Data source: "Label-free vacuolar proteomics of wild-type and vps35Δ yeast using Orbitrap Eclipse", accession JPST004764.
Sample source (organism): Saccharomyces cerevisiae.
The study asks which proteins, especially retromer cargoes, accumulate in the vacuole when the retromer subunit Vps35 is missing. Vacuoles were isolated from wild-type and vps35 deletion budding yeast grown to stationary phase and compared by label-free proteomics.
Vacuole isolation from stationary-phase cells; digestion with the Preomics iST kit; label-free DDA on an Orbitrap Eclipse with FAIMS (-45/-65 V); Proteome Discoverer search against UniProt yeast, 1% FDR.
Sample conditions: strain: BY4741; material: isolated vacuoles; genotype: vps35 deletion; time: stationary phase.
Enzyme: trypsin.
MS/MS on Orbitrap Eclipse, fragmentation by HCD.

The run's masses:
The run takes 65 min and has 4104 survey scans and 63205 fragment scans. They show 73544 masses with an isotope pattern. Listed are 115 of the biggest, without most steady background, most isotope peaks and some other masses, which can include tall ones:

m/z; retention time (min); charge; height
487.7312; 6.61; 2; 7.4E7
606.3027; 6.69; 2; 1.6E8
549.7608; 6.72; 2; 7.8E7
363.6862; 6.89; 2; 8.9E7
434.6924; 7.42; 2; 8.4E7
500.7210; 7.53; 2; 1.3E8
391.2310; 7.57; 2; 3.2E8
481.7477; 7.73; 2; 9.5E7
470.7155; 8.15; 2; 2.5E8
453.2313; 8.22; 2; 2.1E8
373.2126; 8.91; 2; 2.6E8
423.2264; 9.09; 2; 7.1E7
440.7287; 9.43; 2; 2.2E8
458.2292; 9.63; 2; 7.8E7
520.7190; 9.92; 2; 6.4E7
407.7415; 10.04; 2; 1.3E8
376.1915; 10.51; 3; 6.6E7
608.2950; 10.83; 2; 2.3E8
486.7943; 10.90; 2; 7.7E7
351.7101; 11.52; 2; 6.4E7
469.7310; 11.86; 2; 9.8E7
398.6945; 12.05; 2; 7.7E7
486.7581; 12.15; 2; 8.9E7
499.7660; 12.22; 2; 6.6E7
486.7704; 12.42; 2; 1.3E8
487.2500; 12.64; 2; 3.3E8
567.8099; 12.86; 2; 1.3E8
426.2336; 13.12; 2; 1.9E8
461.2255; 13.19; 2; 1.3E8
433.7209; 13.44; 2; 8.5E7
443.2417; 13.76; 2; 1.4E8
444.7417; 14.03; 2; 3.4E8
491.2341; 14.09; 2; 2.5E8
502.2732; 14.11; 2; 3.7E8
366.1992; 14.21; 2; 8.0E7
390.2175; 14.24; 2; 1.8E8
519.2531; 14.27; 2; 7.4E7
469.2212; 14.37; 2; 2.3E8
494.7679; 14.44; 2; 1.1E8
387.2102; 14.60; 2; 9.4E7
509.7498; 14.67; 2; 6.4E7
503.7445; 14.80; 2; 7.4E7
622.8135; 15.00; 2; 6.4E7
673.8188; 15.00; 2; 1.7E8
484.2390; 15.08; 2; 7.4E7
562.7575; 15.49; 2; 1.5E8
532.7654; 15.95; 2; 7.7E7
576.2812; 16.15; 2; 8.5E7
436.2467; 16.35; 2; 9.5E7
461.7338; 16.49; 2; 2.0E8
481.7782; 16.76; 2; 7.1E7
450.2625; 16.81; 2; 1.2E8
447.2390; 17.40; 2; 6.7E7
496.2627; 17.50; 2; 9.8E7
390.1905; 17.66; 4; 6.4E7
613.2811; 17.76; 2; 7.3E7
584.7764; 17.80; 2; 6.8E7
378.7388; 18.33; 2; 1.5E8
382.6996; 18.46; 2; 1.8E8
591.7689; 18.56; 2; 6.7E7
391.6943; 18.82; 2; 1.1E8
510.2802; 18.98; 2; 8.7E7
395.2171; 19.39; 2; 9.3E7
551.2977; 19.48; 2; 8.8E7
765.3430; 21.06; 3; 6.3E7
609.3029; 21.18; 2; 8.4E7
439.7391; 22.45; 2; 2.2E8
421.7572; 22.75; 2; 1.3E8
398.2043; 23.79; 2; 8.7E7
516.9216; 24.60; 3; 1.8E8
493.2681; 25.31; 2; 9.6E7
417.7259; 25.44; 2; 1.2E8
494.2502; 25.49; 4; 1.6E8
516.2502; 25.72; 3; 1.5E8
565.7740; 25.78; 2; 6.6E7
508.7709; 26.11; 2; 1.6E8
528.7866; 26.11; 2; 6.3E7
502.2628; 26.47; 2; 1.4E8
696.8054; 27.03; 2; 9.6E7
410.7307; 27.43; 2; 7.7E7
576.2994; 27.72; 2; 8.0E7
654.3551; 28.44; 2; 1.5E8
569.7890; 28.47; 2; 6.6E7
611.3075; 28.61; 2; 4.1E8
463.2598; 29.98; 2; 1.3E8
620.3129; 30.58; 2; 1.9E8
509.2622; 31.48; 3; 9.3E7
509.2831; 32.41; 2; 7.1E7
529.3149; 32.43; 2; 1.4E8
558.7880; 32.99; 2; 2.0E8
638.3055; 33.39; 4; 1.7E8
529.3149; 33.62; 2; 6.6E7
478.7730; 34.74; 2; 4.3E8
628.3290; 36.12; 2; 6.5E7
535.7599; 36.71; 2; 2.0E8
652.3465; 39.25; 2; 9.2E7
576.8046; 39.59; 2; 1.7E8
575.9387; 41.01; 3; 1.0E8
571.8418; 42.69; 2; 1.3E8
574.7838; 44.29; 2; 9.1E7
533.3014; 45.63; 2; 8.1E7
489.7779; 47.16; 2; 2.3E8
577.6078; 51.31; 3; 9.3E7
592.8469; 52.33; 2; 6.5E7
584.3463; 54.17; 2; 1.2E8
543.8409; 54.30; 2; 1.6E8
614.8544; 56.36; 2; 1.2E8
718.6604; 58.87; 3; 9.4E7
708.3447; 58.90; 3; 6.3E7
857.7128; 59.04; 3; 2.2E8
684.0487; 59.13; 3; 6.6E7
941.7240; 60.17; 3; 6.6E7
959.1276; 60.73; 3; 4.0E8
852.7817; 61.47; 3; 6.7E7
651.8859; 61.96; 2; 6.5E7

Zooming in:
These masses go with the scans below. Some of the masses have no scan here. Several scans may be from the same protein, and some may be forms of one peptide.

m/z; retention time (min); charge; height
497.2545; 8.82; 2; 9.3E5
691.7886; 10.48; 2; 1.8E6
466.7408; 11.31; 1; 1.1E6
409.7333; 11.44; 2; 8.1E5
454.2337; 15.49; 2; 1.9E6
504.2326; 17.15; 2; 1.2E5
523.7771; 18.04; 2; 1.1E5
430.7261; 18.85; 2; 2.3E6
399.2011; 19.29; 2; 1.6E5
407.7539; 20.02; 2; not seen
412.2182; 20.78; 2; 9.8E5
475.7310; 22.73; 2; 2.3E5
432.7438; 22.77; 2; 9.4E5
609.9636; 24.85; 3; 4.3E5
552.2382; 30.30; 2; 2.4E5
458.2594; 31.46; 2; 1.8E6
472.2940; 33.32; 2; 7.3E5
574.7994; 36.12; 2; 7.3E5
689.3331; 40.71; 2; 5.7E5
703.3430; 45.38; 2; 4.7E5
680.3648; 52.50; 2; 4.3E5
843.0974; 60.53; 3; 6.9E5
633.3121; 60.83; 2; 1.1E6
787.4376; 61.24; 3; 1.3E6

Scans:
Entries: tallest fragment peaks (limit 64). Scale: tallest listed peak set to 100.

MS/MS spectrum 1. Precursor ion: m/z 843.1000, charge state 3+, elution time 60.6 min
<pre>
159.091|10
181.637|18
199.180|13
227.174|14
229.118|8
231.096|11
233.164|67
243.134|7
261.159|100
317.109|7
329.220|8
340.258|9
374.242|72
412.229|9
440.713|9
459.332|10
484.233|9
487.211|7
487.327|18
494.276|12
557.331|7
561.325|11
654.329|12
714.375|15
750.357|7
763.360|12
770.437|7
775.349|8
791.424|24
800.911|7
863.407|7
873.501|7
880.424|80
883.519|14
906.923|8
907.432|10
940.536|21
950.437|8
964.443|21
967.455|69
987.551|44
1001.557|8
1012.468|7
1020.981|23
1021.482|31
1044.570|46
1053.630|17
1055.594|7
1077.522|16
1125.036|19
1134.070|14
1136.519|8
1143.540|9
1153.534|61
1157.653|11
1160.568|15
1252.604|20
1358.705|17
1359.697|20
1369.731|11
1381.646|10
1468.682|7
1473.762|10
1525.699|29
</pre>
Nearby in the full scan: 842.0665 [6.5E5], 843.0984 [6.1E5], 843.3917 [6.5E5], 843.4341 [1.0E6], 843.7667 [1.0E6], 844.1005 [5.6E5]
Proposed sequence: LFLLLDSSIGSEVWSPENQHQK
Chance of being right: 99%
Lower-ranked matches: none close
From: Cell morphogenesis protein PAG1 (TAO3, P40468)
Ions assigned:
<pre>
159.091|10 <imm. W>
181.637|18 <?>
199.180|13 <internal LL-CO>
227.174|14 <internal LL>
229.118|8 <internal LD>
231.096|11 <?>
233.164|67 <a2>
243.134|7 <?>
261.159|100 <b2>
317.109|7 <?>
329.220|8 <?>
340.258|9 <internal LLL>
374.242|72 <b3>
412.229|9 <y3>
440.713|9 <y7++>
459.332|10 <a4>
484.233|9 <y8++>
487.211|7 <?>
487.327|18 <b4>
494.276|12 <?>
557.331|7 <?>
561.325|11 <?>
654.329|12 <y5>
714.375|15 <?>
750.357|7 <?>
763.360|12 <y13++>
770.437|7 <?>
775.349|8 <?>
791.424|24 <?>
800.911|7 <?>
863.407|7 <y15++>
873.501|7 <?>
880.424|80 <y7>
883.519|14 <?>
906.923|8 <y16++>
907.432|10 <y16++ 13C>
940.536|21 <?>
950.437|8 <y8-NH3>
964.443|21 <y17++>
967.455|69 <y8>
987.551|44 <?>
1001.557|8 <?>
1012.468|7 <y18-NH3++>
1020.981|23 <y18++>
1021.482|31 <y18++ 13C>
1044.570|46 <?>
1053.630|17 <?>
1055.594|7 <?>
1077.522|16 <y19++>
1125.036|19 <?>
1134.070|14 <y20++>
1136.519|8 <y9-NH3>
1143.540|9 <?>
1153.534|61 <y9>
1157.653|11 <?>
1160.568|15 <?>
1252.604|20 <y10>
1358.705|17 <?>
1359.697|20 <?>
1369.731|11 <?>
1381.646|10 <y11>
1468.682|7 <y12>
1473.762|10 <?>
1525.699|29 <y13>
</pre>

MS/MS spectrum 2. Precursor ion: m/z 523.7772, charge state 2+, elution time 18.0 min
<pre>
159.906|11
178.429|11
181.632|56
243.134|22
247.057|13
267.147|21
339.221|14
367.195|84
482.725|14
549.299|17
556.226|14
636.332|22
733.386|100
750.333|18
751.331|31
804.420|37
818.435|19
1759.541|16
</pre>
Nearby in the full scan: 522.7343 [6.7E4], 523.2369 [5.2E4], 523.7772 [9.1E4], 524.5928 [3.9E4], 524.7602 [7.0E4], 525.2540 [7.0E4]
Proposed sequence: ELAPSSSLSR
Chance of being right: 90%
Lower-ranked matches: none close
From: Uncharacterized protein YFR035W-A (YFR035W-A, P9WEJ4)
Ions assigned:
<pre>
159.906|11 <?>
178.429|11 <?>
181.632|56 <?>
243.134|22 <b2>
247.057|13 <?>
267.147|21 <?>
339.221|14 <?>
367.195|84 <y7++>
482.725|14 <?>
549.299|17 <y5>
556.226|14 <?>
636.332|22 <y6>
733.386|100 <y7>
750.333|18 <?>
751.331|31 <?>
804.420|37 <y8>
818.435|19 <?>
1759.541|16 <?>
</pre>

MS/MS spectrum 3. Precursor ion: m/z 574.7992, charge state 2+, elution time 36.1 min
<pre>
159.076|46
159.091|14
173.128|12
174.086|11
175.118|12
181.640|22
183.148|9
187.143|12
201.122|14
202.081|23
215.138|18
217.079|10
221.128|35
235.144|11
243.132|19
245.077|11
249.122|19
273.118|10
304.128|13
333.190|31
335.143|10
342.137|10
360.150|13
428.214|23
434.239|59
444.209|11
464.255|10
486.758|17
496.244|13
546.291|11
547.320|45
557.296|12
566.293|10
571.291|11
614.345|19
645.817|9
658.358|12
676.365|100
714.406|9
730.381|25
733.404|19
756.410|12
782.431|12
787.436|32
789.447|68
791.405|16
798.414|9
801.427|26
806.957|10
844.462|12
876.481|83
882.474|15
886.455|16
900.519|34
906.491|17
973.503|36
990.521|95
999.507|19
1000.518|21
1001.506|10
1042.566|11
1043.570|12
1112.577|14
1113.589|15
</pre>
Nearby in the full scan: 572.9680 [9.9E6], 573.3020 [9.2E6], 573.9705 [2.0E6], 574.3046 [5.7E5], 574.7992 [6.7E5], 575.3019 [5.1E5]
Proposed sequence: SANSLEITWK
Chance of being right: 99%
Lower-ranked matches: none close
From: Cell morphogenesis protein PAG1 (TAO3, P40468)
Ions assigned:
<pre>
159.076|46 <b2>
159.091|14 <imm. W>
173.128|12 <internal SL-CO>
174.086|11 <internal NS-CO>
175.118|12 <?>
181.640|22 <?>
183.148|9 <?>
187.143|12 <internal IT-CO>
201.122|14 <internal SL>
202.081|23 <internal NS>
215.138|18 <internal IT>
217.079|10 <?>
221.128|35 <?>
235.144|11 <?>
243.132|19 <internal LE>
245.077|11 <?>
249.122|19 <?>
273.118|10 <b3>
304.128|13 <?>
333.190|31 <y2>
335.143|10 <?>
342.137|10 <b4-H2O>
360.150|13 <b4>
428.214|23 <?>
434.239|59 <y3>
444.209|11 <internal NSLE>
464.255|10 <?>
486.758|17 <y8-H2O++>
496.244|13 <?>
546.291|11 <?>
547.320|45 <y4>
557.296|12 <?>
566.293|10 <?>
571.291|11 <?>
614.345|19 <?>
645.817|9 <?>
658.358|12 <y5-H2O>
676.365|100 <y5>
714.406|9 <?>
730.381|25 <?>
733.404|19 <?>
756.410|12 <?>
782.431|12 <?>
787.436|32 <?>
789.447|68 <y6>
791.405|16 <?>
798.414|9 <?>
801.427|26 <?>
806.957|10 <?>
844.462|12 <?>
876.481|83 <y7>
882.474|15 <?>
886.455|16 <?>
900.519|34 <?>
906.491|17 <?>
973.503|36 <y8-NH3>
990.521|95 <y8>
999.507|19 <?>
1000.518|21 <?>
1001.506|10 <?>
1042.566|11 <?>
1043.570|12 <?>
1112.577|14 <?>
1113.589|15 <?>
</pre>

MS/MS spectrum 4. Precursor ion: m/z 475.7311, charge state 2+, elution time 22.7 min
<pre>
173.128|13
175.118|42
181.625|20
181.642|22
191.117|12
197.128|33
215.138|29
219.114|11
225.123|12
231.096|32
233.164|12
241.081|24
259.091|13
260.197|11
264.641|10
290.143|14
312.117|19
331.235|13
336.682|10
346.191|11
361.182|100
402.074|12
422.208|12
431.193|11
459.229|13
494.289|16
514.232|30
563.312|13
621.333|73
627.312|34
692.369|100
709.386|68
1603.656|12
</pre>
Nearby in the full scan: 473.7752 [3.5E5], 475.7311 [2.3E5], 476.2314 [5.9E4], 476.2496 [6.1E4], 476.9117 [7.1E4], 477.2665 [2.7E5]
Proposed sequence: EEAFLADR
Chance of being right: 99%
Lower-ranked matches: none close
From: Cell morphogenesis protein PAG1 (TAO3, P40468)
Ions assigned:
<pre>
173.128|13 <?>
175.118|42 <y1>
181.625|20 <?>
181.642|22 <?>
191.117|12 <?>
197.128|33 <?>
215.138|29 <?>
219.114|11 <?>
225.123|12 <?>
231.096|32 <a2>
233.164|12 <?>
241.081|24 <b2-H2O>
259.091|13 <b2>
260.197|11 <?>
264.641|10 <?>
290.143|14 <y2>
312.117|19 <b3-H2O>
331.235|13 <?>
336.682|10 <?>
346.191|11 <?>
361.182|100 <y3>
402.074|12 <?>
422.208|12 <?>
431.193|11 <?>
459.229|13 <?>
494.289|16 <?>
514.232|30 <?>
563.312|13 <?>
621.333|73 <y5>
627.312|34 <?>
692.369|100 <y6>
709.386|68 <?>
1603.656|12 <?>
</pre>

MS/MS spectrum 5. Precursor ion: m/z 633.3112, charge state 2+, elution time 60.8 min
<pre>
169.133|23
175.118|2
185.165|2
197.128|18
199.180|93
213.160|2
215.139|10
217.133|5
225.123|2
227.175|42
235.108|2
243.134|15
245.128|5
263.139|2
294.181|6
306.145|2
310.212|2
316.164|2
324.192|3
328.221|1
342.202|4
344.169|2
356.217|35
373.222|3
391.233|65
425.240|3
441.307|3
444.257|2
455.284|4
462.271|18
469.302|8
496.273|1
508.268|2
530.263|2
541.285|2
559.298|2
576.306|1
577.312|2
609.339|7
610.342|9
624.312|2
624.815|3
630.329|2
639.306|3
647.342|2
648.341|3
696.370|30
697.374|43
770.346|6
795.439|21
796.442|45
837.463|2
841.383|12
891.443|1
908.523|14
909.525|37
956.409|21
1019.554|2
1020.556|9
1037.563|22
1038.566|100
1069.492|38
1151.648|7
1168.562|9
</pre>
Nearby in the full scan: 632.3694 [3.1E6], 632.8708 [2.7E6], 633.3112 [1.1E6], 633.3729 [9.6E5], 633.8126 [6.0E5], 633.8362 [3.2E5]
Proposed sequence: PVIDAMMFWR
Chance of being right: 99%
Lower-ranked matches: none close
From: Cell morphogenesis protein PAG1 (TAO3, P40468)
Ions assigned:
<pre>
169.133|23 <a2>
175.118|2 <y1>
185.165|2 <?>
197.128|18 <b2>
199.180|93 <?>
213.160|2 <?>
215.139|10 <?>
217.133|5 <?>
225.123|2 <?>
227.175|42 <?>
235.108|2 <?>
243.134|15 <?>
245.128|5 <?>
263.139|2 <?>
294.181|6 <?>
306.145|2 <?>
310.212|2 <b3>
316.164|2 <?>
324.192|3 <?>
328.221|1 <?>
342.202|4 <?>
344.169|2 <y2-NH3>
356.217|35 <?>
373.222|3 <?>
391.233|65 <?>
425.240|3 <b4>
441.307|3 <?>
444.257|2 <?>
455.284|4 <?>
462.271|18 <?>
469.302|8 <?>
496.273|1 <b5>
508.268|2 <y3>
530.263|2 <?>
541.285|2 <?>
559.298|2 <?>
576.306|1 <?>
577.312|2 <?>
609.339|7 <?>
610.342|9 <?>
624.312|2 <precursor-H2O++>
624.815|3 <precursor-H2O++ 13C>
630.329|2 <?>
639.306|3 <y4>
647.342|2 <?>
648.341|3 <?>
696.370|30 <?>
697.374|43 <?>
770.346|6 <y5>
795.439|21 <?>
796.442|45 <?>
837.463|2 <?>
841.383|12 <y6>
891.443|1 <?>
908.523|14 <?>
909.525|37 <?>
956.409|21 <y7>
1019.554|2 <?>
1020.556|9 <?>
1037.563|22 <?>
1038.566|100 <?>
1069.492|38 <y8>
1151.648|7 <?>
1168.562|9 <y9>
</pre>

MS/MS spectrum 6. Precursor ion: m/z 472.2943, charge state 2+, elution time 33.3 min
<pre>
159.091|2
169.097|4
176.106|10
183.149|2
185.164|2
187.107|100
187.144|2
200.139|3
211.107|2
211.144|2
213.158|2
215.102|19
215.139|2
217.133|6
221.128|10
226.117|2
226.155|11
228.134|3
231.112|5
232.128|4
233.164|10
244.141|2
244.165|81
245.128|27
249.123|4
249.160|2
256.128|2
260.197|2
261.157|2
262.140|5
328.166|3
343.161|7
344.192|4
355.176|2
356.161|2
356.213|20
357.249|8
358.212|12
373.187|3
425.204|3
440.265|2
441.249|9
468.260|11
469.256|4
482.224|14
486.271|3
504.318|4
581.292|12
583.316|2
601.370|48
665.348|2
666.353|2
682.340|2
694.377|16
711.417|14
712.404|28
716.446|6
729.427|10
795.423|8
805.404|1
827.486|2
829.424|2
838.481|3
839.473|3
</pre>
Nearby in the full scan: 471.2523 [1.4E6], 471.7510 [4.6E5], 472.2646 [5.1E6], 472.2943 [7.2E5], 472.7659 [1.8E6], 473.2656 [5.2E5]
Proposed sequence: VQTLEILK
Chance of being right: 75%
Lower-ranked matches: none close
From: Cell morphogenesis protein PAG1 (TAO3, P40468), if the peptide is right
Ions assigned:
<pre>
159.091|2 <?>
169.097|4 <?>
176.106|10 <?>
183.149|2 <?>
185.164|2 <?>
187.107|100 <?>
187.144|2 <?>
200.139|3 <a2>
211.107|2 <b2-NH3>
211.144|2 <?>
213.158|2 <?>
215.102|19 <?>
215.139|2 <?>
217.133|6 <?>
221.128|10 <?>
226.117|2 <?>
226.155|11 <?>
228.134|3 <b2>
231.112|5 <?>
232.128|4 <?>
233.164|10 <?>
244.141|2 <?>
244.165|81 <?>
245.128|27 <?>
249.123|4 <?>
249.160|2 <?>
256.128|2 <?>
260.197|2 <y2>
261.157|2 <?>
262.140|5 <?>
328.166|3 <?>
343.161|7 <?>
344.192|4 <?>
355.176|2 <?>
356.161|2 <?>
356.213|20 <?>
357.249|8 <?>
358.212|12 <?>
373.187|3 <?>
425.204|3 <?>
440.265|2 <?>
441.249|9 <?>
468.260|11 <?>
469.256|4 <?>
482.224|14 <?>
486.271|3 <?>
504.318|4 <?>
581.292|12 <?>
583.316|2 <?>
601.370|48 <?>
665.348|2 <?>
666.353|2 <?>
682.340|2 <?>
694.377|16 <?>
711.417|14 <?>
712.404|28 <?>
716.446|6 <y6>
729.427|10 <?>
795.423|8 <?>
805.404|1 <?>
827.486|2 <y7-NH3>
829.424|2 <?>
838.481|3 <?>
839.473|3 <?>
</pre>
Likely interfering peptide: FTLVGYDK, charge 2, m/z 471.75; its peaks: b2 249.123, y2 262.140, y3 425.204, y4 482.224, y5 581.292, y6 694.377, y7 795.423

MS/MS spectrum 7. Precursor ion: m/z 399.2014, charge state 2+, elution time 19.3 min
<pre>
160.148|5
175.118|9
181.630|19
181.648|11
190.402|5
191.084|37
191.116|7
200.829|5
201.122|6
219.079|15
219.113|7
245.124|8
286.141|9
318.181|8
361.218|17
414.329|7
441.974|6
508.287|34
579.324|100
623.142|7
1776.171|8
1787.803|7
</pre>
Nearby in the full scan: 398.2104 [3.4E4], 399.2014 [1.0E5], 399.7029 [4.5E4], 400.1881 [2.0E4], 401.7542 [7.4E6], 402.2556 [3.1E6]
Proposed sequence: SMAFVSR
Chance of being right: 98%
Lower-ranked matches: none close
From: Ferric/cupric reductase transmembrane component 1 (FRE1, P32791)
Ions assigned:
<pre>
160.148|5 <?>
175.118|9 <y1>
181.630|19 <?>
181.648|11 <?>
190.402|5 <?>
191.084|37 <a2>
191.116|7 <internal AF-CO>
200.829|5 <?>
201.122|6 <?>
219.079|15 <b2>
219.113|7 <internal AF>
245.124|8 <y2-NH3>
286.141|9 <?>
318.181|8 <internal AFV>
361.218|17 <y3>
414.329|7 <?>
441.974|6 <?>
508.287|34 <y4>
579.324|100 <y5>
623.142|7 <?>
1776.171|8 <?>
1787.803|7 <?>
</pre>

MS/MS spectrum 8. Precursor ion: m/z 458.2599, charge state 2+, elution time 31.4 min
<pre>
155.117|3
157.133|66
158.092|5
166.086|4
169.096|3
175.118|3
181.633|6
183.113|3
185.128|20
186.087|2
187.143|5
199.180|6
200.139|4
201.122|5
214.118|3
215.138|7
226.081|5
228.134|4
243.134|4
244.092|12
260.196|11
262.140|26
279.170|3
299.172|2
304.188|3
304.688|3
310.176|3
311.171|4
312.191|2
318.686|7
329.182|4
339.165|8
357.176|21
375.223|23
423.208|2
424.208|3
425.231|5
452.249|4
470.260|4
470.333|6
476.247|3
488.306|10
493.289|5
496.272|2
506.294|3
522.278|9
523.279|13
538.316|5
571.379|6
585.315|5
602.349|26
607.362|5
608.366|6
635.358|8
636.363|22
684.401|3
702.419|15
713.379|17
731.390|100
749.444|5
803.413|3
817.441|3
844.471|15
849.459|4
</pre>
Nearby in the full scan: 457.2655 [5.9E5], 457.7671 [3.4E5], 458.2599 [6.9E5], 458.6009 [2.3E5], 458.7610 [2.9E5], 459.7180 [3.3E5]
Proposed sequence: ALENLLDK
Chance of being right: 99%
Lower-ranked matches: none close
From: Cell morphogenesis protein PAG1 (TAO3, P40468)
Ions assigned:
<pre>
155.117|3 <?>
157.133|66 <a2>
158.092|5 <?>
166.086|4 <?>
169.096|3 <?>
175.118|3 <?>
181.633|6 <?>
183.113|3 <?>
185.128|20 <b2>
186.087|2 <?>
187.143|5 <?>
199.180|6 <?>
200.139|4 <internal NL-CO>
201.122|5 <?>
214.118|3 <?>
215.138|7 <internal LE-CO>
226.081|5 <internal EN-H2O>
228.134|4 <internal NL>
243.134|4 <internal LE>
244.092|12 <internal EN>
260.196|11 <?>
262.140|26 <y2>
279.170|3 <?>
299.172|2 <?>
304.188|3 <?>
304.688|3 <?>
310.176|3 <?>
311.171|4 <?>
312.191|2 <?>
318.686|7 <?>
329.182|4 <?>
339.165|8 <internal LEN-H2O>
357.176|21 <internal LEN>
375.223|23 <y3>
423.208|2 <?>
424.208|3 <?>
425.231|5 <?>
452.249|4 <?>
470.260|4 <internal LENL>
470.333|6 <?>
476.247|3 <?>
488.306|10 <y4>
493.289|5 <?>
496.272|2 <?>
506.294|3 <?>
522.278|9 <?>
523.279|13 <?>
538.316|5 <?>
571.379|6 <?>
585.315|5 <?>
602.349|26 <y5>
607.362|5 <?>
608.366|6 <?>
635.358|8 <?>
636.363|22 <?>
684.401|3 <?>
702.419|15 <?>
713.379|17 <y6-H2O>
731.390|100 <y6>
749.444|5 <?>
803.413|3 <?>
817.441|3 <?>
844.471|15 <y7>
849.459|4 <?>
</pre>

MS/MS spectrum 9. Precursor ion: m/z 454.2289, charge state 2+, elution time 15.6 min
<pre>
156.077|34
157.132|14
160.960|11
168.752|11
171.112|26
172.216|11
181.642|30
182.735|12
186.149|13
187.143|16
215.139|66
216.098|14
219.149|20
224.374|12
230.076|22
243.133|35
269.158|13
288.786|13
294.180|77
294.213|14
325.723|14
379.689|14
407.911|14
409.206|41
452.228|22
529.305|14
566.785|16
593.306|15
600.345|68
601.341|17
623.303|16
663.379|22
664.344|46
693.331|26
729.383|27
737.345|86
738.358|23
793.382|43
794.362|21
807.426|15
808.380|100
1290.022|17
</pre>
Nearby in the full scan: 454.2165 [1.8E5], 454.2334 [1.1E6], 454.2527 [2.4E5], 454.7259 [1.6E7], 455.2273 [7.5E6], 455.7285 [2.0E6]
Proposed sequence: VANDVDFK
Chance of being right: 99%
Lower-ranked matches: none close
From: Cell morphogenesis protein PAG1 (TAO3, P40468)
Ions assigned:
<pre>
156.077|34 <?>
157.132|14 <?>
160.960|11 <?>
168.752|11 <?>
171.112|26 <b2>
172.216|11 <?>
181.642|30 <?>
182.735|12 <?>
186.149|13 <?>
187.143|16 <?>
215.139|66 <?>
216.098|14 <?>
219.149|20 <?>
224.374|12 <?>
230.076|22 <?>
243.133|35 <?>
269.158|13 <?>
288.786|13 <?>
294.180|77 <y2>
294.213|14 <?>
325.723|14 <?>
379.689|14 <?>
407.911|14 <?>
409.206|41 <y3>
452.228|22 <?>
529.305|14 <?>
566.785|16 <?>
593.306|15 <?>
600.345|68 <?>
601.341|17 <?>
623.303|16 <y5>
663.379|22 <?>
664.344|46 <?>
693.331|26 <?>
729.383|27 <?>
737.345|86 <y6>
738.358|23 <?>
793.382|43 <?>
794.362|21 <?>
807.426|15 <?>
808.380|100 <y7>
1290.022|17 <?>
</pre>

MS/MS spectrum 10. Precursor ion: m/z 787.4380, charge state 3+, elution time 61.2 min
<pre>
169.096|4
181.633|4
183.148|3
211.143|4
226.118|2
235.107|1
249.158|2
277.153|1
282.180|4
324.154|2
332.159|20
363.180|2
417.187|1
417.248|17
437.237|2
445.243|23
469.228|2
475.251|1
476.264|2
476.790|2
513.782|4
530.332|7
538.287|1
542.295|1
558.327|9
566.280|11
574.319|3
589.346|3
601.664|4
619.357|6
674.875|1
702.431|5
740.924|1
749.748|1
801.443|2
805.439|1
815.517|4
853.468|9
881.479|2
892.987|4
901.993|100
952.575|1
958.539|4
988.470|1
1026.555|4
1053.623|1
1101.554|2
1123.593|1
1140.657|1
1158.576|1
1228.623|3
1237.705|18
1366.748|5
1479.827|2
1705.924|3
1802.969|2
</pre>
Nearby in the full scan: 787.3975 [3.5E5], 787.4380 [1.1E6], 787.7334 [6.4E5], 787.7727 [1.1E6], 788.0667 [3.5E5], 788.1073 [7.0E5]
Proposed sequence: IPAYIPPELEPSTHLLILGMR
Chance of being right: 99%
Lower-ranked matches: none close
From: Cell morphogenesis protein PAG1 (TAO3, P40468)
Ions assigned:
<pre>
169.096|4 <internal PA>
181.633|4 <?>
183.148|3 <a2>
211.143|4 <b2>
226.118|2 <?>
235.107|1 <internal AY>
249.158|2 <internal YI-CO>
277.153|1 <internal YI>
282.180|4 <b3>
324.154|2 <internal PPE>
332.159|20 <internal PAY>
363.180|2 <y3>
417.187|1 <?>
417.248|17 <a4>
437.237|2 <internal IPPE>
445.243|23 <b4>
469.228|2 <internal PELE>
475.251|1 <?>
476.264|2 <y4>
476.790|2 <y8++>
513.782|4 <?>
530.332|7 <a5>
538.287|1 <?>
542.295|1 <internal PAYIP>
558.327|9 <b5>
566.280|11 <internal PPELE>
574.319|3 <?>
589.346|3 <y5>
601.664|4 <?>
619.357|6 <y11++>
674.875|1 <y12-H2O++>
702.431|5 <y6>
740.924|1 <?>
749.748|1 <y20+++>
801.443|2 <?>
805.439|1 <?>
815.517|4 <y7>
853.468|9 <y15++>
881.479|2 <b8>
892.987|4 <y16-H2O++>
901.993|100 <y16++>
952.575|1 <y8>
958.539|4 <y17++>
988.470|1 <?>
1026.555|4 <?>
1053.623|1 <y9>
1101.554|2 <?>
1123.593|1 <b10>
1140.657|1 <y10>
1158.576|1 <?>
1228.623|3 <?>
1237.705|18 <y11>
1366.748|5 <y12>
1479.827|2 <y13>
1705.924|3 <y15>
1802.969|2 <y16>
</pre>

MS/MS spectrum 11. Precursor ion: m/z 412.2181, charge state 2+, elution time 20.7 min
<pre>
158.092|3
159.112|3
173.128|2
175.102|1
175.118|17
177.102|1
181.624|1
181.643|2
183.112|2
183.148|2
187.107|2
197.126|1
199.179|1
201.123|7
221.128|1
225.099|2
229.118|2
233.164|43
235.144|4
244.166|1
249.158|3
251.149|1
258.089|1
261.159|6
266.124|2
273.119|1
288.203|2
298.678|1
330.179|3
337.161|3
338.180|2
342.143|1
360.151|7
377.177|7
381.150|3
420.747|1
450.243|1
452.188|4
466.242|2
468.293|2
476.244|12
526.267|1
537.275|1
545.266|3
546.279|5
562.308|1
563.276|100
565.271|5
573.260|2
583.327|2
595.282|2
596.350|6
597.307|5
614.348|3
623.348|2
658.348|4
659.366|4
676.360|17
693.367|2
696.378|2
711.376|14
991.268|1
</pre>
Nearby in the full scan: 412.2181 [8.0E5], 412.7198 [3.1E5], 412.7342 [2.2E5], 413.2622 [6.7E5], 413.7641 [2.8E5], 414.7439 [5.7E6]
Proposed sequence: FLSVSDR
Chance of being right: 99%
Lower-ranked matches: none close
From: Cell morphogenesis protein PAG1 (TAO3, P40468)
Ions assigned:
<pre>
158.092|3 <y1-NH3>
159.112|3 <internal SV-CO>
173.128|2 <internal LS-CO>
175.102|1 <?>
175.118|17 <y1>
177.102|1 <?>
181.624|1 <?>
181.643|2 <?>
183.112|2 <internal LS-H2O>
183.148|2 <?>
187.107|2 <internal SV>
197.126|1 <?>
199.179|1 <?>
201.123|7 <internal LS>
221.128|1 <?>
225.099|2 <?>
229.118|2 <?>
233.164|43 <a2>
235.144|4 <?>
244.166|1 <?>
249.158|3 <?>
251.149|1 <?>
258.089|1 <?>
261.159|6 <b2>
266.124|2 <?>
273.119|1 <y2-NH3>
288.203|2 <?>
298.678|1 <?>
330.179|3 <b3-H2O>
337.161|3 <?>
338.180|2 <?>
342.143|1 <?>
360.151|7 <y3-NH3>
377.177|7 <y3>
381.150|3 <?>
420.747|1 <?>
450.243|1 <?>
452.188|4 <?>
466.242|2 <?>
468.293|2 <?>
476.244|12 <y4>
526.267|1 <?>
537.275|1 <?>
545.266|3 <y5-H2O>
546.279|5 <?>
562.308|1 <?>
563.276|100 <y5>
565.271|5 <?>
573.260|2 <?>
583.327|2 <?>
595.282|2 <?>
596.350|6 <?>
597.307|5 <?>
614.348|3 <?>
623.348|2 <?>
658.348|4 <y6-H2O>
659.366|4 <?>
676.360|17 <y6>
693.367|2 <?>
696.378|2 <?>
711.376|14 <?>
991.268|1 <?>
</pre>

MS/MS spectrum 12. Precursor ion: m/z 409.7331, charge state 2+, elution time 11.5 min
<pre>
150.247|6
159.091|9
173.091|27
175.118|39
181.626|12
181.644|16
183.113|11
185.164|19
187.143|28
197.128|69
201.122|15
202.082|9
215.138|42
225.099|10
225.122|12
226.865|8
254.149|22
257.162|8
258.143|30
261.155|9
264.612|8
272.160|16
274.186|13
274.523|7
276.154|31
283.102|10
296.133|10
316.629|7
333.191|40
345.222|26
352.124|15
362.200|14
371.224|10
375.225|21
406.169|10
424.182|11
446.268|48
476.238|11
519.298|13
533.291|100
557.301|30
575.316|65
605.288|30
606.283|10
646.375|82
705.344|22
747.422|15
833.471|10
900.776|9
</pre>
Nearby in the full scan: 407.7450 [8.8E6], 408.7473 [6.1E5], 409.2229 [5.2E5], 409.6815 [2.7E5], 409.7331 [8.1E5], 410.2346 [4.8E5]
Proposed sequence: ATLSAVEK
Chance of being right: 99%
Lower-ranked matches: none close
From: Cell morphogenesis protein PAG1 (TAO3, P40468)
Ions assigned:
<pre>
150.247|6 <?>
159.091|9 <?>
173.091|27 <b2>
175.118|39 <?>
181.626|12 <?>
181.644|16 <?>
183.113|11 <?>
185.164|19 <?>
187.143|28 <?>
197.128|69 <?>
201.122|15 <?>
202.082|9 <?>
215.138|42 <?>
225.099|10 <?>
225.122|12 <?>
226.865|8 <?>
254.149|22 <internal LSA-H2O>
257.162|8 <?>
258.143|30 <y2-H2O>
261.155|9 <?>
264.612|8 <?>
272.160|16 <internal LSA>
274.186|13 <?>
274.523|7 <?>
276.154|31 <y2>
283.102|10 <?>
296.133|10 <?>
316.629|7 <?>
333.191|40 <?>
345.222|26 <?>
352.124|15 <?>
362.200|14 <?>
371.224|10 <?>
375.225|21 <y3>
406.169|10 <?>
424.182|11 <?>
446.268|48 <?>
476.238|11 <?>
519.298|13 <?>
533.291|100 <y5>
557.301|30 <?>
575.316|65 <?>
605.288|30 <?>
606.283|10 <?>
646.375|82 <y6>
705.344|22 <?>
747.422|15 <y7>
833.471|10 <?>
900.776|9 <?>
</pre>

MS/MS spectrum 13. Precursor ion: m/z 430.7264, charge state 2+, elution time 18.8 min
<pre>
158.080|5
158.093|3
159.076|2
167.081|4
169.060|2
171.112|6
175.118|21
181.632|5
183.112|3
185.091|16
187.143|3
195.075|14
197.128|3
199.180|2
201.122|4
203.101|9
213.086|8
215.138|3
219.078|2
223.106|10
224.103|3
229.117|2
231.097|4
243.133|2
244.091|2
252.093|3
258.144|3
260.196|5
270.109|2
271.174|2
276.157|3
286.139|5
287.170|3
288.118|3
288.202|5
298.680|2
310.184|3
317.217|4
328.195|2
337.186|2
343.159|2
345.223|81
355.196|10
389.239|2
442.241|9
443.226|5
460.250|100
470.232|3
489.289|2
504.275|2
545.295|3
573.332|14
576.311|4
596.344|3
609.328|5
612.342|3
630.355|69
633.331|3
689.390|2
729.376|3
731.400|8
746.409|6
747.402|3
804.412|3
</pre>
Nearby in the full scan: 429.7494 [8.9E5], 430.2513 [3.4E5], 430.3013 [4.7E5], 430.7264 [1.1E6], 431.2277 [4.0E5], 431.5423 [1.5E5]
Proposed sequence: ETGLDGIR
Chance of being right: 99%
Lower-ranked matches: none close
From: Cell morphogenesis protein PAG1 (TAO3, P40468)
Ions assigned:
<pre>
158.080|5 <?>
158.093|3 <y1-NH3>
159.076|2 <internal TG>
167.081|4 <?>
169.060|2 <?>
171.112|6 <internal GL>
175.118|21 <y1>
181.632|5 <?>
183.112|3 <?>
185.091|16 <?>
187.143|3 <?>
195.075|14 <?>
197.128|3 <?>
199.180|2 <?>
201.122|4 <internal LD-CO>
203.101|9 <a2>
213.086|8 <b2-H2O>
215.138|3 <?>
219.078|2 <?>
223.106|10 <?>
224.103|3 <?>
229.117|2 <internal LD>
231.097|4 <b2>
243.133|2 <?>
244.091|2 <?>
252.093|3 <?>
258.144|3 <?>
260.196|5 <?>
270.109|2 <b3-H2O>
271.174|2 <y2-NH3>
276.157|3 <?>
286.139|5 <internal GLD>
287.170|3 <y5++>
288.118|3 <b3>
288.202|5 <y2>
298.680|2 <?>
310.184|3 <?>
317.217|4 <?>
328.195|2 <y3-NH3>
337.186|2 <?>
343.159|2 <internal GLDG>
345.223|81 <y3>
355.196|10 <?>
389.239|2 <?>
442.241|9 <y4-H2O>
443.226|5 <y4-NH3>
460.250|100 <y4>
470.232|3 <?>
489.289|2 <?>
504.275|2 <?>
545.295|3 <?>
573.332|14 <y5>
576.311|4 <?>
596.344|3 <?>
609.328|5 <?>
612.342|3 <y6-H2O>
630.355|69 <y6>
633.331|3 <?>
689.390|2 <?>
729.376|3 <?>
731.400|8 <y7>
746.409|6 <?>
747.402|3 <?>
804.412|3 <?>
</pre>

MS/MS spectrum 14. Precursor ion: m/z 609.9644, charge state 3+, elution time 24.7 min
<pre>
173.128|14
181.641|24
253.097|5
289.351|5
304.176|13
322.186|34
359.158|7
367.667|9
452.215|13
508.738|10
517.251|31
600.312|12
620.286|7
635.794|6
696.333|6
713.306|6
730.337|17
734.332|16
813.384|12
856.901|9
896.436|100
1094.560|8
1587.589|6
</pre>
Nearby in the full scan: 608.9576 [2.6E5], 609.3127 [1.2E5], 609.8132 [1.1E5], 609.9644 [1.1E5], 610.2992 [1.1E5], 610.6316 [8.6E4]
Proposed sequence: HRDPNNPDQLTMYVK
Chance of being right: 60%
Lower-ranked matches: none close
From: Ferric/cupric reductase transmembrane component 1 (FRE1, P32791), if the peptide is right
Ions assigned:
<pre>
173.128|14 <?>
181.641|24 <?>
253.097|5 <?>
289.351|5 <?>
304.176|13 <?>
322.186|34 <?>
359.158|7 <b6-NH3++>
367.667|9 <b6++>
452.215|13 <?>
508.738|10 <?>
517.251|31 <?>
600.312|12 <?>
620.286|7 <b5>
635.794|6 <b11-H2O++>
696.333|6 <?>
713.306|6 <?>
730.337|17 <?>
734.332|16 <b6>
813.384|12 <b7-H2O>
856.901|9 <?>
896.436|100 <?>
1094.560|8 <y9>
1587.589|6 <?>
</pre>

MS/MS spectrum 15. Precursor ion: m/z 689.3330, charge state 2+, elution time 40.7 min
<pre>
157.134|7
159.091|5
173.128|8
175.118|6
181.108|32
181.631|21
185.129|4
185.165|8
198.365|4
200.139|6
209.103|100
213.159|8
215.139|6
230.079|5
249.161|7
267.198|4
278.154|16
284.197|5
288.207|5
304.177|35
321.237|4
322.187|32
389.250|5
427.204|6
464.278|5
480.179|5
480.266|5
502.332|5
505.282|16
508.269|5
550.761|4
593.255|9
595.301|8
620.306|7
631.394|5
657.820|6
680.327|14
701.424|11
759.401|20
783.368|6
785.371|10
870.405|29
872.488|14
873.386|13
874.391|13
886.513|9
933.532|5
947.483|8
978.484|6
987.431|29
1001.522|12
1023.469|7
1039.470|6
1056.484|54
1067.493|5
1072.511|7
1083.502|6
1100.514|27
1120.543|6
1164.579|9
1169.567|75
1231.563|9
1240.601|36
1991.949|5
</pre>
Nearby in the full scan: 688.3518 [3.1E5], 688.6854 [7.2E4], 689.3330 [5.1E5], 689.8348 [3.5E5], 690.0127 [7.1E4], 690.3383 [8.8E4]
Proposed sequence: HALWSYDNLMK
Chance of being right: 99%
Lower-ranked matches: none close
From: Cell morphogenesis protein PAG1 (TAO3, P40468)
Ions assigned:
<pre>
157.134|7 <internal AL-CO>
159.091|5 <imm. W>
173.128|8 <?>
175.118|6 <?>
181.108|32 <a2>
181.631|21 <?>
185.129|4 <internal AL>
185.165|8 <?>
198.365|4 <?>
200.139|6 <?>
209.103|100 <b2>
213.159|8 <?>
215.139|6 <?>
230.079|5 <internal DN>
249.161|7 <?>
267.198|4 <?>
278.154|16 <y2>
284.197|5 <?>
288.207|5 <?>
304.177|35 <b3-H2O>
321.237|4 <?>
322.187|32 <b3>
389.250|5 <?>
427.204|6 <?>
464.278|5 <?>
480.179|5 <?>
480.266|5 <?>
502.332|5 <?>
505.282|16 <y4>
508.269|5 <b4>
550.761|4 <b9++>
593.255|9 <?>
595.301|8 <b5>
620.306|7 <y5>
631.394|5 <?>
657.820|6 <?>
680.327|14 <precursor-H2O++>
701.424|11 <?>
759.401|20 <?>
783.368|6 <y6>
785.371|10 <?>
870.405|29 <y7>
872.488|14 <?>
873.386|13 <b7>
874.391|13 <b7 13C>
886.513|9 <?>
933.532|5 <?>
947.483|8 <?>
978.484|6 <?>
987.431|29 <b8>
1001.522|12 <?>
1023.469|7 <?>
1039.470|6 <?>
1056.484|54 <y8>
1067.493|5 <?>
1072.511|7 <?>
1083.502|6 <b9-NH3>
1100.514|27 <b9>
1120.543|6 <?>
1164.579|9 <?>
1169.567|75 <y9>
1231.563|9 <b10>
1240.601|36 <y10>
1991.949|5 <?>
</pre>

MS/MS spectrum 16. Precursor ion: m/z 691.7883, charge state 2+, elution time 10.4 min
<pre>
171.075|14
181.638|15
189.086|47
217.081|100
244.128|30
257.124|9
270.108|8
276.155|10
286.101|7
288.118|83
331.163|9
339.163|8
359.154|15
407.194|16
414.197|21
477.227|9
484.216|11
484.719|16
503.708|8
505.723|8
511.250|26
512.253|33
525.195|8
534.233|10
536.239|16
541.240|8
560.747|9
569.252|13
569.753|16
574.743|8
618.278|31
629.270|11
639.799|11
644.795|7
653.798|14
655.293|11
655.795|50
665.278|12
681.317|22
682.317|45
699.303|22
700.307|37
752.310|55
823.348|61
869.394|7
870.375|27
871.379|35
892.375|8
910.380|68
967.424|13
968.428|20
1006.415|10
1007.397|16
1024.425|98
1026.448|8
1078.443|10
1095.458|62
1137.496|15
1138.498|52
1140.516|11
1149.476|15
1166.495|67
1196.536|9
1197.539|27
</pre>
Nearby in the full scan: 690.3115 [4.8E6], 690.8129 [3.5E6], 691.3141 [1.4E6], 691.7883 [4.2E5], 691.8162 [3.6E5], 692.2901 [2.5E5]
Proposed sequence: SEAANSASEEMEK
Chance of being right: 99%
Lower-ranked matches: none close
From: Cell morphogenesis protein PAG1 (TAO3, P40468)
Ions assigned:
<pre>
171.075|14 <?>
181.638|15 <?>
189.086|47 <a2>
217.081|100 <b2>
244.128|30 <?>
257.124|9 <internal AAN>
270.108|8 <b3-H2O>
276.155|10 <y2>
286.101|7 <?>
288.118|83 <b3>
331.163|9 <a4>
339.163|8 <?>
359.154|15 <b4>
407.194|16 <y3>
414.197|21 <?>
477.227|9 <?>
484.216|11 <?>
484.719|16 <?>
503.708|8 <y9-H2O++>
505.723|8 <?>
511.250|26 <?>
512.253|33 <?>
525.195|8 <?>
534.233|10 <?>
536.239|16 <y4>
541.240|8 <?>
560.747|9 <?>
569.252|13 <?>
569.753|16 <?>
574.743|8 <y11-H2O++>
618.278|31 <?>
629.270|11 <?>
639.799|11 <?>
644.795|7 <?>
653.798|14 <?>
655.293|11 <?>
655.795|50 <?>
665.278|12 <y5>
681.317|22 <?>
682.317|45 <?>
699.303|22 <?>
700.307|37 <?>
752.310|55 <y6>
823.348|61 <y7>
869.394|7 <?>
870.375|27 <?>
871.379|35 <?>
892.375|8 <y8-H2O>
910.380|68 <y8>
967.424|13 <?>
968.428|20 <?>
1006.415|10 <y9-H2O>
1007.397|16 <y9-NH3>
1024.425|98 <y9>
1026.448|8 <?>
1078.443|10 <?>
1095.458|62 <y10>
1137.496|15 <?>
1138.498|52 <?>
1140.516|11 <?>
1149.476|15 <y11-NH3>
1166.495|67 <y11>
1196.536|9 <?>
1197.539|27 <?>
</pre>

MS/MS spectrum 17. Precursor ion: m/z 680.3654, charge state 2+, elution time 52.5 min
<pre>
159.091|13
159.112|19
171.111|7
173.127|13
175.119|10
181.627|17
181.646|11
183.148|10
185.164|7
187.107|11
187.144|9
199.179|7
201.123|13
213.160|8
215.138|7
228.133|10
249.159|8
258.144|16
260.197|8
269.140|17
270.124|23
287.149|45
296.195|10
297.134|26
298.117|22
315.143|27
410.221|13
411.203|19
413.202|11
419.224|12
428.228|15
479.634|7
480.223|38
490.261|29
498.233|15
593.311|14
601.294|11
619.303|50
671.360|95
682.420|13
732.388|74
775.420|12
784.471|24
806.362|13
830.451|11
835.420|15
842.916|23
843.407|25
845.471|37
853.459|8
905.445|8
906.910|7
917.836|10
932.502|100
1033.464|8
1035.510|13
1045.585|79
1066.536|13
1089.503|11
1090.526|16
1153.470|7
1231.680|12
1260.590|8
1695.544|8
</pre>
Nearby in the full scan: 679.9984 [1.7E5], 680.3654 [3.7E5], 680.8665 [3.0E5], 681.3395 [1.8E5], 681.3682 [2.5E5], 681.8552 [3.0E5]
Proposed sequence: QWLSLLEANASK
Chance of being right: 99%
Lower-ranked matches: none close
From: Cell morphogenesis protein PAG1 (TAO3, P40468)
Ions assigned:
<pre>
159.091|13 <imm. W>
159.112|19 <?>
171.111|7 <?>
173.127|13 <internal LS-CO>
175.119|10 <?>
181.627|17 <?>
181.646|11 <?>
183.148|10 <?>
185.164|7 <?>
187.107|11 <?>
187.144|9 <?>
199.179|7 <?>
201.123|13 <internal LS>
213.160|8 <?>
215.138|7 <?>
228.133|10 <?>
249.159|8 <?>
258.144|16 <?>
260.197|8 <?>
269.140|17 <?>
270.124|23 <?>
287.149|45 <a2>
296.195|10 <?>
297.134|26 <b2-H2O>
298.117|22 <b2-NH3>
315.143|27 <b2>
410.221|13 <b3-H2O>
411.203|19 <b3-NH3>
413.202|11 <?>
419.224|12 <y4>
428.228|15 <b3>
479.634|7 <?>
480.223|38 <?>
490.261|29 <y5>
498.233|15 <b4-NH3>
593.311|14 <?>
601.294|11 <y6-H2O>
619.303|50 <y6>
671.360|95 <precursor-H2O++>
682.420|13 <?>
732.388|74 <y7>
775.420|12 <?>
784.471|24 <?>
806.362|13 <?>
830.451|11 <?>
835.420|15 <?>
842.916|23 <?>
843.407|25 <?>
845.471|37 <y8>
853.459|8 <?>
905.445|8 <?>
906.910|7 <?>
917.836|10 <?>
932.502|100 <y9>
1033.464|8 <?>
1035.510|13 <?>
1045.585|79 <y10>
1066.536|13 <?>
1089.503|11 <?>
1090.526|16 <?>
1153.470|7 <?>
1231.680|12 <?>
1260.590|8 <?>
1695.544|8 <?>
</pre>

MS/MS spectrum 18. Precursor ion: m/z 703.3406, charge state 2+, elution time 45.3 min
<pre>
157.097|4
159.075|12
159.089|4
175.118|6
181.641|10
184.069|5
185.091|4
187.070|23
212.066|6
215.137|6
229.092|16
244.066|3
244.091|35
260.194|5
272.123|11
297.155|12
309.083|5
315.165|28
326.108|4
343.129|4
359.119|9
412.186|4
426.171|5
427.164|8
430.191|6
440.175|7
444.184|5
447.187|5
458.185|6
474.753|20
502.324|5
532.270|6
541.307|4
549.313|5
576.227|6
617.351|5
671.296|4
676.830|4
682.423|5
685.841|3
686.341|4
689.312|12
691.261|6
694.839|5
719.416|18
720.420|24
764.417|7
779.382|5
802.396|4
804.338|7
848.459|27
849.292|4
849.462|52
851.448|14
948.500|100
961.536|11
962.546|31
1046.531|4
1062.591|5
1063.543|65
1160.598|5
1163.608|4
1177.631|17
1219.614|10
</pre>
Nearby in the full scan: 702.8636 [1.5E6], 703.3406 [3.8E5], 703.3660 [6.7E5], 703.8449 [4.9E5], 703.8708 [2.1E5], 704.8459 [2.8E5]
Proposed sequence: GEGVDPSFDEIIK
Chance of being right: 90%
Lower-ranked matches: none close
From: Cell morphogenesis protein PAG1 (TAO3, P40468)
Ions assigned:
<pre>
157.097|4 <internal GV>
159.075|12 <a2>
159.089|4 <?>
175.118|6 <?>
181.641|10 <?>
184.069|5 <?>
185.091|4 <internal PS>
187.070|23 <b2>
212.066|6 <?>
215.137|6 <?>
229.092|16 <?>
244.066|3 <?>
244.091|35 <b3>
260.194|5 <y2>
272.123|11 <internal GVD>
297.155|12 <?>
309.083|5 <?>
315.165|28 <?>
326.108|4 <?>
343.129|4 <?>
359.119|9 <?>
412.186|4 <?>
426.171|5 <?>
427.164|8 <?>
430.191|6 <a5>
440.175|7 <b5-H2O>
444.184|5 <?>
447.187|5 <internal DPSF>
458.185|6 <b5>
474.753|20 <y8++>
502.324|5 <y4>
532.270|6 <y9++>
541.307|4 <?>
549.313|5 <?>
576.227|6 <internal PSFDE>
617.351|5 <y5>
671.296|4 <?>
676.830|4 <?>
682.423|5 <?>
685.841|3 <?>
686.341|4 <?>
689.312|12 <internal PSFDEI>
691.261|6 <?>
694.839|5 <precursor-NH3++>
719.416|18 <?>
720.420|24 <?>
764.417|7 <y6>
779.382|5 <?>
802.396|4 <?>
804.338|7 <?>
848.459|27 <?>
849.292|4 <?>
849.462|52 <?>
851.448|14 <y7>
948.500|100 <y8>
961.536|11 <?>
962.546|31 <?>
1046.531|4 <?>
1062.591|5 <?>
1063.543|65 <y9>
1160.598|5 <?>
1163.608|4 <?>
1177.631|17 <?>
1219.614|10 <y11>
</pre>

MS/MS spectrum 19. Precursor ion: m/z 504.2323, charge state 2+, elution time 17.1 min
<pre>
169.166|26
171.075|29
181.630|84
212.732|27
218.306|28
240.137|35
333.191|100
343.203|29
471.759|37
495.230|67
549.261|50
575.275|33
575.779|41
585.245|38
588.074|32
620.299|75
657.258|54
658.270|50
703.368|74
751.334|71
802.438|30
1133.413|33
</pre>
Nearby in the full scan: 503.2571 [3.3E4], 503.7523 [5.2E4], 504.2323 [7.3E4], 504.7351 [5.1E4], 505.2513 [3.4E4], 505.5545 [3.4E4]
Proposed sequence: QQMATDWK
Chance of being right: 99%
Lower-ranked matches: none close
From: Cell morphogenesis protein PAG1 (TAO3, P40468)
Ions assigned:
<pre>
169.166|26 <?>
171.075|29 <?>
181.630|84 <?>
212.732|27 <?>
218.306|28 <?>
240.137|35 <?>
333.191|100 <y2>
343.203|29 <?>
471.759|37 <?>
495.230|67 <precursor-H2O++>
549.261|50 <y4>
575.275|33 <?>
575.779|41 <?>
585.245|38 <?>
588.074|32 <?>
620.299|75 <y5>
657.258|54 <b6-H2O>
658.270|50 <?>
703.368|74 <?>
751.334|71 <y6>
802.438|30 <?>
1133.413|33 <?>
</pre>

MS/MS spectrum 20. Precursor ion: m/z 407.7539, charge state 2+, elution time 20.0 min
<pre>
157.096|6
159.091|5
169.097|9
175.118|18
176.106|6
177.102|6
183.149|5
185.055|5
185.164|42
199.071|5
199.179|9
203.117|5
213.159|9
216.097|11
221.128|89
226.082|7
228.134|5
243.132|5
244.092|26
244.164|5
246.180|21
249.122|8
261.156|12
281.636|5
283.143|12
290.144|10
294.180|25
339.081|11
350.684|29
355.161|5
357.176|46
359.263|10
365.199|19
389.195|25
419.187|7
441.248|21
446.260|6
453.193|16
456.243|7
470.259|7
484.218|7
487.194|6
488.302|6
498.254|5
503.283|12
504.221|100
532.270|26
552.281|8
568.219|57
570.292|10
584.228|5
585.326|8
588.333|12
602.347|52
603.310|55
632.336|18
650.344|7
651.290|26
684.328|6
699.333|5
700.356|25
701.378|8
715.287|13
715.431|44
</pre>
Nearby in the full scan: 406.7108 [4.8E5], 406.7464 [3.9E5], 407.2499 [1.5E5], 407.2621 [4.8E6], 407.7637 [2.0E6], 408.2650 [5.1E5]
Proposed sequence: VLNEIVK
Chance of being right: 98%
Lower-ranked matches: none close
From: Cell morphogenesis protein PAG1 (TAO3, P40468)
Ions assigned:
<pre>
157.096|6 <?>
159.091|5 <?>
169.097|9 <?>
175.118|18 <?>
176.106|6 <?>
177.102|6 <?>
183.149|5 <?>
185.055|5 <?>
185.164|42 <a2>
199.071|5 <?>
199.179|9 <?>
203.117|5 <?>
213.159|9 <b2>
216.097|11 <?>
221.128|89 <?>
226.082|7 <?>
228.134|5 <?>
243.132|5 <?>
244.092|26 <?>
244.164|5 <?>
246.180|21 <y2>
249.122|8 <?>
261.156|12 <?>
281.636|5 <?>
283.143|12 <?>
290.144|10 <?>
294.180|25 <?>
339.081|11 <?>
350.684|29 <?>
355.161|5 <?>
357.176|46 <?>
359.263|10 <y3>
365.199|19 <?>
389.195|25 <?>
419.187|7 <?>
441.248|21 <?>
446.260|6 <?>
453.193|16 <?>
456.243|7 <b4>
470.259|7 <?>
484.218|7 <?>
487.194|6 <?>
488.302|6 <y4>
498.254|5 <?>
503.283|12 <?>
504.221|100 <?>
532.270|26 <?>
552.281|8 <?>
568.219|57 <?>
570.292|10 <?>
584.228|5 <?>
585.326|8 <y5-NH3>
588.333|12 <?>
602.347|52 <y5>
603.310|55 <?>
632.336|18 <?>
650.344|7 <?>
651.290|26 <?>
684.328|6 <?>
699.333|5 <?>
700.356|25 <?>
701.378|8 <?>
715.287|13 <?>
715.431|44 <y6>
</pre>
Likely interfering peptide: LPALEDR, charge 2, m/z 407.23; its peaks: y1 175.118, y2 290.144, y3 419.187, y4 532.270, y5 603.310, y6 700.356

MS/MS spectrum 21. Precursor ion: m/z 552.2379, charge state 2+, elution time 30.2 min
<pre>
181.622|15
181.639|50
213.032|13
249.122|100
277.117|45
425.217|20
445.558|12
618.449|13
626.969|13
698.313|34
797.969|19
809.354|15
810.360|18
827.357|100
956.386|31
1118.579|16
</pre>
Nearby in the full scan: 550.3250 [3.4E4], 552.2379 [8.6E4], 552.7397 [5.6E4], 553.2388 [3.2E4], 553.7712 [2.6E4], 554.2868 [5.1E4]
Proposed sequence: FEESADFMK
Chance of being right: 99%
Lower-ranked matches: none close
From: Cell morphogenesis protein PAG1 (TAO3, P40468)
Ions assigned:
<pre>
181.622|15 <?>
181.639|50 <?>
213.032|13 <?>
249.122|100 <a2>
277.117|45 <b2>
425.217|20 <y3>
445.558|12 <?>
618.449|13 <?>
626.969|13 <?>
698.313|34 <y6>
797.969|19 <?>
809.354|15 <y7-H2O>
810.360|18 <?>
827.357|100 <y7>
956.386|31 <y8>
1118.579|16 <?>
</pre>

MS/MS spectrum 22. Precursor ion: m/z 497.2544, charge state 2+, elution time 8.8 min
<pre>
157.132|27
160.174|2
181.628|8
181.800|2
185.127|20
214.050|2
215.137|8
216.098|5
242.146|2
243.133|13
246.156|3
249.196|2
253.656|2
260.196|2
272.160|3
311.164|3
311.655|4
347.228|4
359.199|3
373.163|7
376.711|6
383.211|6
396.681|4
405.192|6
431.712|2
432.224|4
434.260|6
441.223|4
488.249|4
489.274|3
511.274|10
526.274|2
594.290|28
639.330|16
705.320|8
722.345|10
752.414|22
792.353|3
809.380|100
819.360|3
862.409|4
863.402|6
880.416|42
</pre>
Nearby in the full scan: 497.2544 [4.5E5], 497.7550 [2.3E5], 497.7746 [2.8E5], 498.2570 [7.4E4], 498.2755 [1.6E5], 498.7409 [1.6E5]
Proposed sequence: LASQC[Carbamidomethyl]SSIK
Chance of being right: 99%
Lower-ranked matches: none close
From: Ferric/cupric reductase transmembrane component 1 (FRE1, P32791)
Ions assigned:
<pre>
157.132|27 <a2>
160.174|2 <?>
181.628|8 <?>
181.800|2 <?>
185.127|20 <b2>
214.050|2 <?>
215.137|8 <?>
216.098|5 <internal SQ>
242.146|2 <?>
243.133|13 <?>
246.156|3 <?>
249.196|2 <?>
253.656|2 <?>
260.196|2 <y2>
272.160|3 <b3>
311.164|3 <?>
311.655|4 <?>
347.228|4 <y3>
359.199|3 <?>
373.163|7 <?>
376.711|6 <?>
383.211|6 <?>
396.681|4 <y7-NH3++>
405.192|6 <y7++>
431.712|2 <?>
432.224|4 <?>
434.260|6 <y4>
441.223|4 <?>
488.249|4 <precursor-H2O++>
489.274|3 <?>
511.274|10 <?>
526.274|2 <?>
594.290|28 <y5>
639.330|16 <?>
705.320|8 <y6-NH3>
722.345|10 <y6>
752.414|22 <?>
792.353|3 <y7-NH3>
809.380|100 <y7>
819.360|3 <?>
862.409|4 <y8-H2O>
863.402|6 <?>
880.416|42 <y8>
</pre>

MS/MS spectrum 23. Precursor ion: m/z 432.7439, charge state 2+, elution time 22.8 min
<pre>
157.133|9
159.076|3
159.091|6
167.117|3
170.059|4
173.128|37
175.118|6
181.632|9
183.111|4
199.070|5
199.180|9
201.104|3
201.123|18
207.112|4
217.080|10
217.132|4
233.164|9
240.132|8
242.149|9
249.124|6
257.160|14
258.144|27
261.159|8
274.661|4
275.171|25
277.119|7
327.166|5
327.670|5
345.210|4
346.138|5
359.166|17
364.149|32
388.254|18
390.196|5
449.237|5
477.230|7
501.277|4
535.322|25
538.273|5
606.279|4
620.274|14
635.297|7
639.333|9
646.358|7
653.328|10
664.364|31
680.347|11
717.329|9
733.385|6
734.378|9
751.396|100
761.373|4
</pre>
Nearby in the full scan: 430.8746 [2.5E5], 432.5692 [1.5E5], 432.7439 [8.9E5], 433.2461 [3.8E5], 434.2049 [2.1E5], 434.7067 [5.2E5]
Proposed sequence: LSEFLQK
Chance of being right: 99%
Lower-ranked matches: none close
From: Cell morphogenesis protein PAG1 (TAO3, P40468)
Ions assigned:
<pre>
157.133|9 <?>
159.076|3 <?>
159.091|6 <?>
167.117|3 <?>
170.059|4 <?>
173.128|37 <a2>
175.118|6 <?>
181.632|9 <?>
183.111|4 <b2-H2O>
199.070|5 <internal SE-H2O>
199.180|9 <?>
201.104|3 <?>
201.123|18 <b2>
207.112|4 <?>
217.080|10 <internal SE>
217.132|4 <?>
233.164|9 <internal FL-CO>
240.132|8 <?>
242.149|9 <internal LQ>
249.124|6 <internal EF-CO>
257.160|14 <y2-H2O>
258.144|27 <y2-NH3>
261.159|8 <internal FL>
274.661|4 <?>
275.171|25 <y2>
277.119|7 <internal EF>
327.166|5 <?>
327.670|5 <?>
345.210|4 <?>
346.138|5 <internal SEF-H2O>
359.166|17 <?>
364.149|32 <internal SEF>
388.254|18 <y3>
390.196|5 <?>
449.237|5 <a4>
477.230|7 <b4>
501.277|4 <?>
535.322|25 <y4>
538.273|5 <?>
606.279|4 <?>
620.274|14 <?>
635.297|7 <?>
639.333|9 <?>
646.358|7 <y5-H2O>
653.328|10 <?>
664.364|31 <y5>
680.347|11 <?>
717.329|9 <?>
733.385|6 <y6-H2O>
734.378|9 <?>
751.396|100 <y6>
761.373|4 <?>
</pre>

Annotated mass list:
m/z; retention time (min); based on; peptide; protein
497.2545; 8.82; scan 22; LASQC[Carbamidomethyl]SSIK; FRE1
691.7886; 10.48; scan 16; SEAANSASEEMEK; TAO3
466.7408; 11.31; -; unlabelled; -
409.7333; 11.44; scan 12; ATLSAVEK; TAO3
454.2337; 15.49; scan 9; VANDVDFK; TAO3
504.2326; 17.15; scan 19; QQMATDWK; TAO3
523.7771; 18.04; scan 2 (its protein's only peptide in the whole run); ELAPSSSLSR; YFR035W-A (rests on one peptide)
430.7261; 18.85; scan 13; ETGLDGIR; TAO3
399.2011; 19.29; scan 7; SMAFVSR; FRE1
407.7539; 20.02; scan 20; VLNEIVK; TAO3
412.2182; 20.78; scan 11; FLSVSDR; TAO3
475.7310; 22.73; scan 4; EEAFLADR; TAO3
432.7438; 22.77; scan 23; LSEFLQK; TAO3
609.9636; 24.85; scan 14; HRDPNNPDQLTMYVK (uncertain); FRE1, if the peptide is right
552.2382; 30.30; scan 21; FEESADFMK; TAO3
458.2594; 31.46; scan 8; ALENLLDK; TAO3
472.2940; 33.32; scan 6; VQTLEILK (uncertain); TAO3, if the peptide is right
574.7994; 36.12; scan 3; SANSLEITWK; TAO3
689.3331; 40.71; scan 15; HALWSYDNLMK; TAO3
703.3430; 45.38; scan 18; GEGVDPSFDEIIK; TAO3
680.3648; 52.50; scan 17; QWLSLLEANASK; TAO3
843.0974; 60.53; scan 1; LFLLLDSSIGSEVWSPENQHQK; TAO3
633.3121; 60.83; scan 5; PVIDAMMFWR; TAO3
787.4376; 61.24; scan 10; IPAYIPPELEPSTHLLILGMR; TAO3

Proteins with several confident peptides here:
- Scans 1, 3, 4, 5, 8, 9, 10, 11, 12, 13, 15, 16, 17, 18, 19, 20, 21 and 23: 18 peptides of Cell morphogenesis protein PAG1 (TAO3, P40468). These scans cover residues 152-159, 200-212, 224-233, 237-249, 342-349, 361-367, 422-428, 436-456, 468-476, 561-572, 735-756, 901-908, 1014-1021, 1091-1098, 1245-1251, 1410-1417, 1782-1792 and 1971-1980 of its 2376 residues. Scan 6 may belong here too.
- Scans 7 and 22: 2 peptides of Ferric/cupric reductase transmembrane component 1 (FRE1, P32791). These scans cover residues 79-87 and 250-256 of its 686 residues. Scan 14 may belong here too.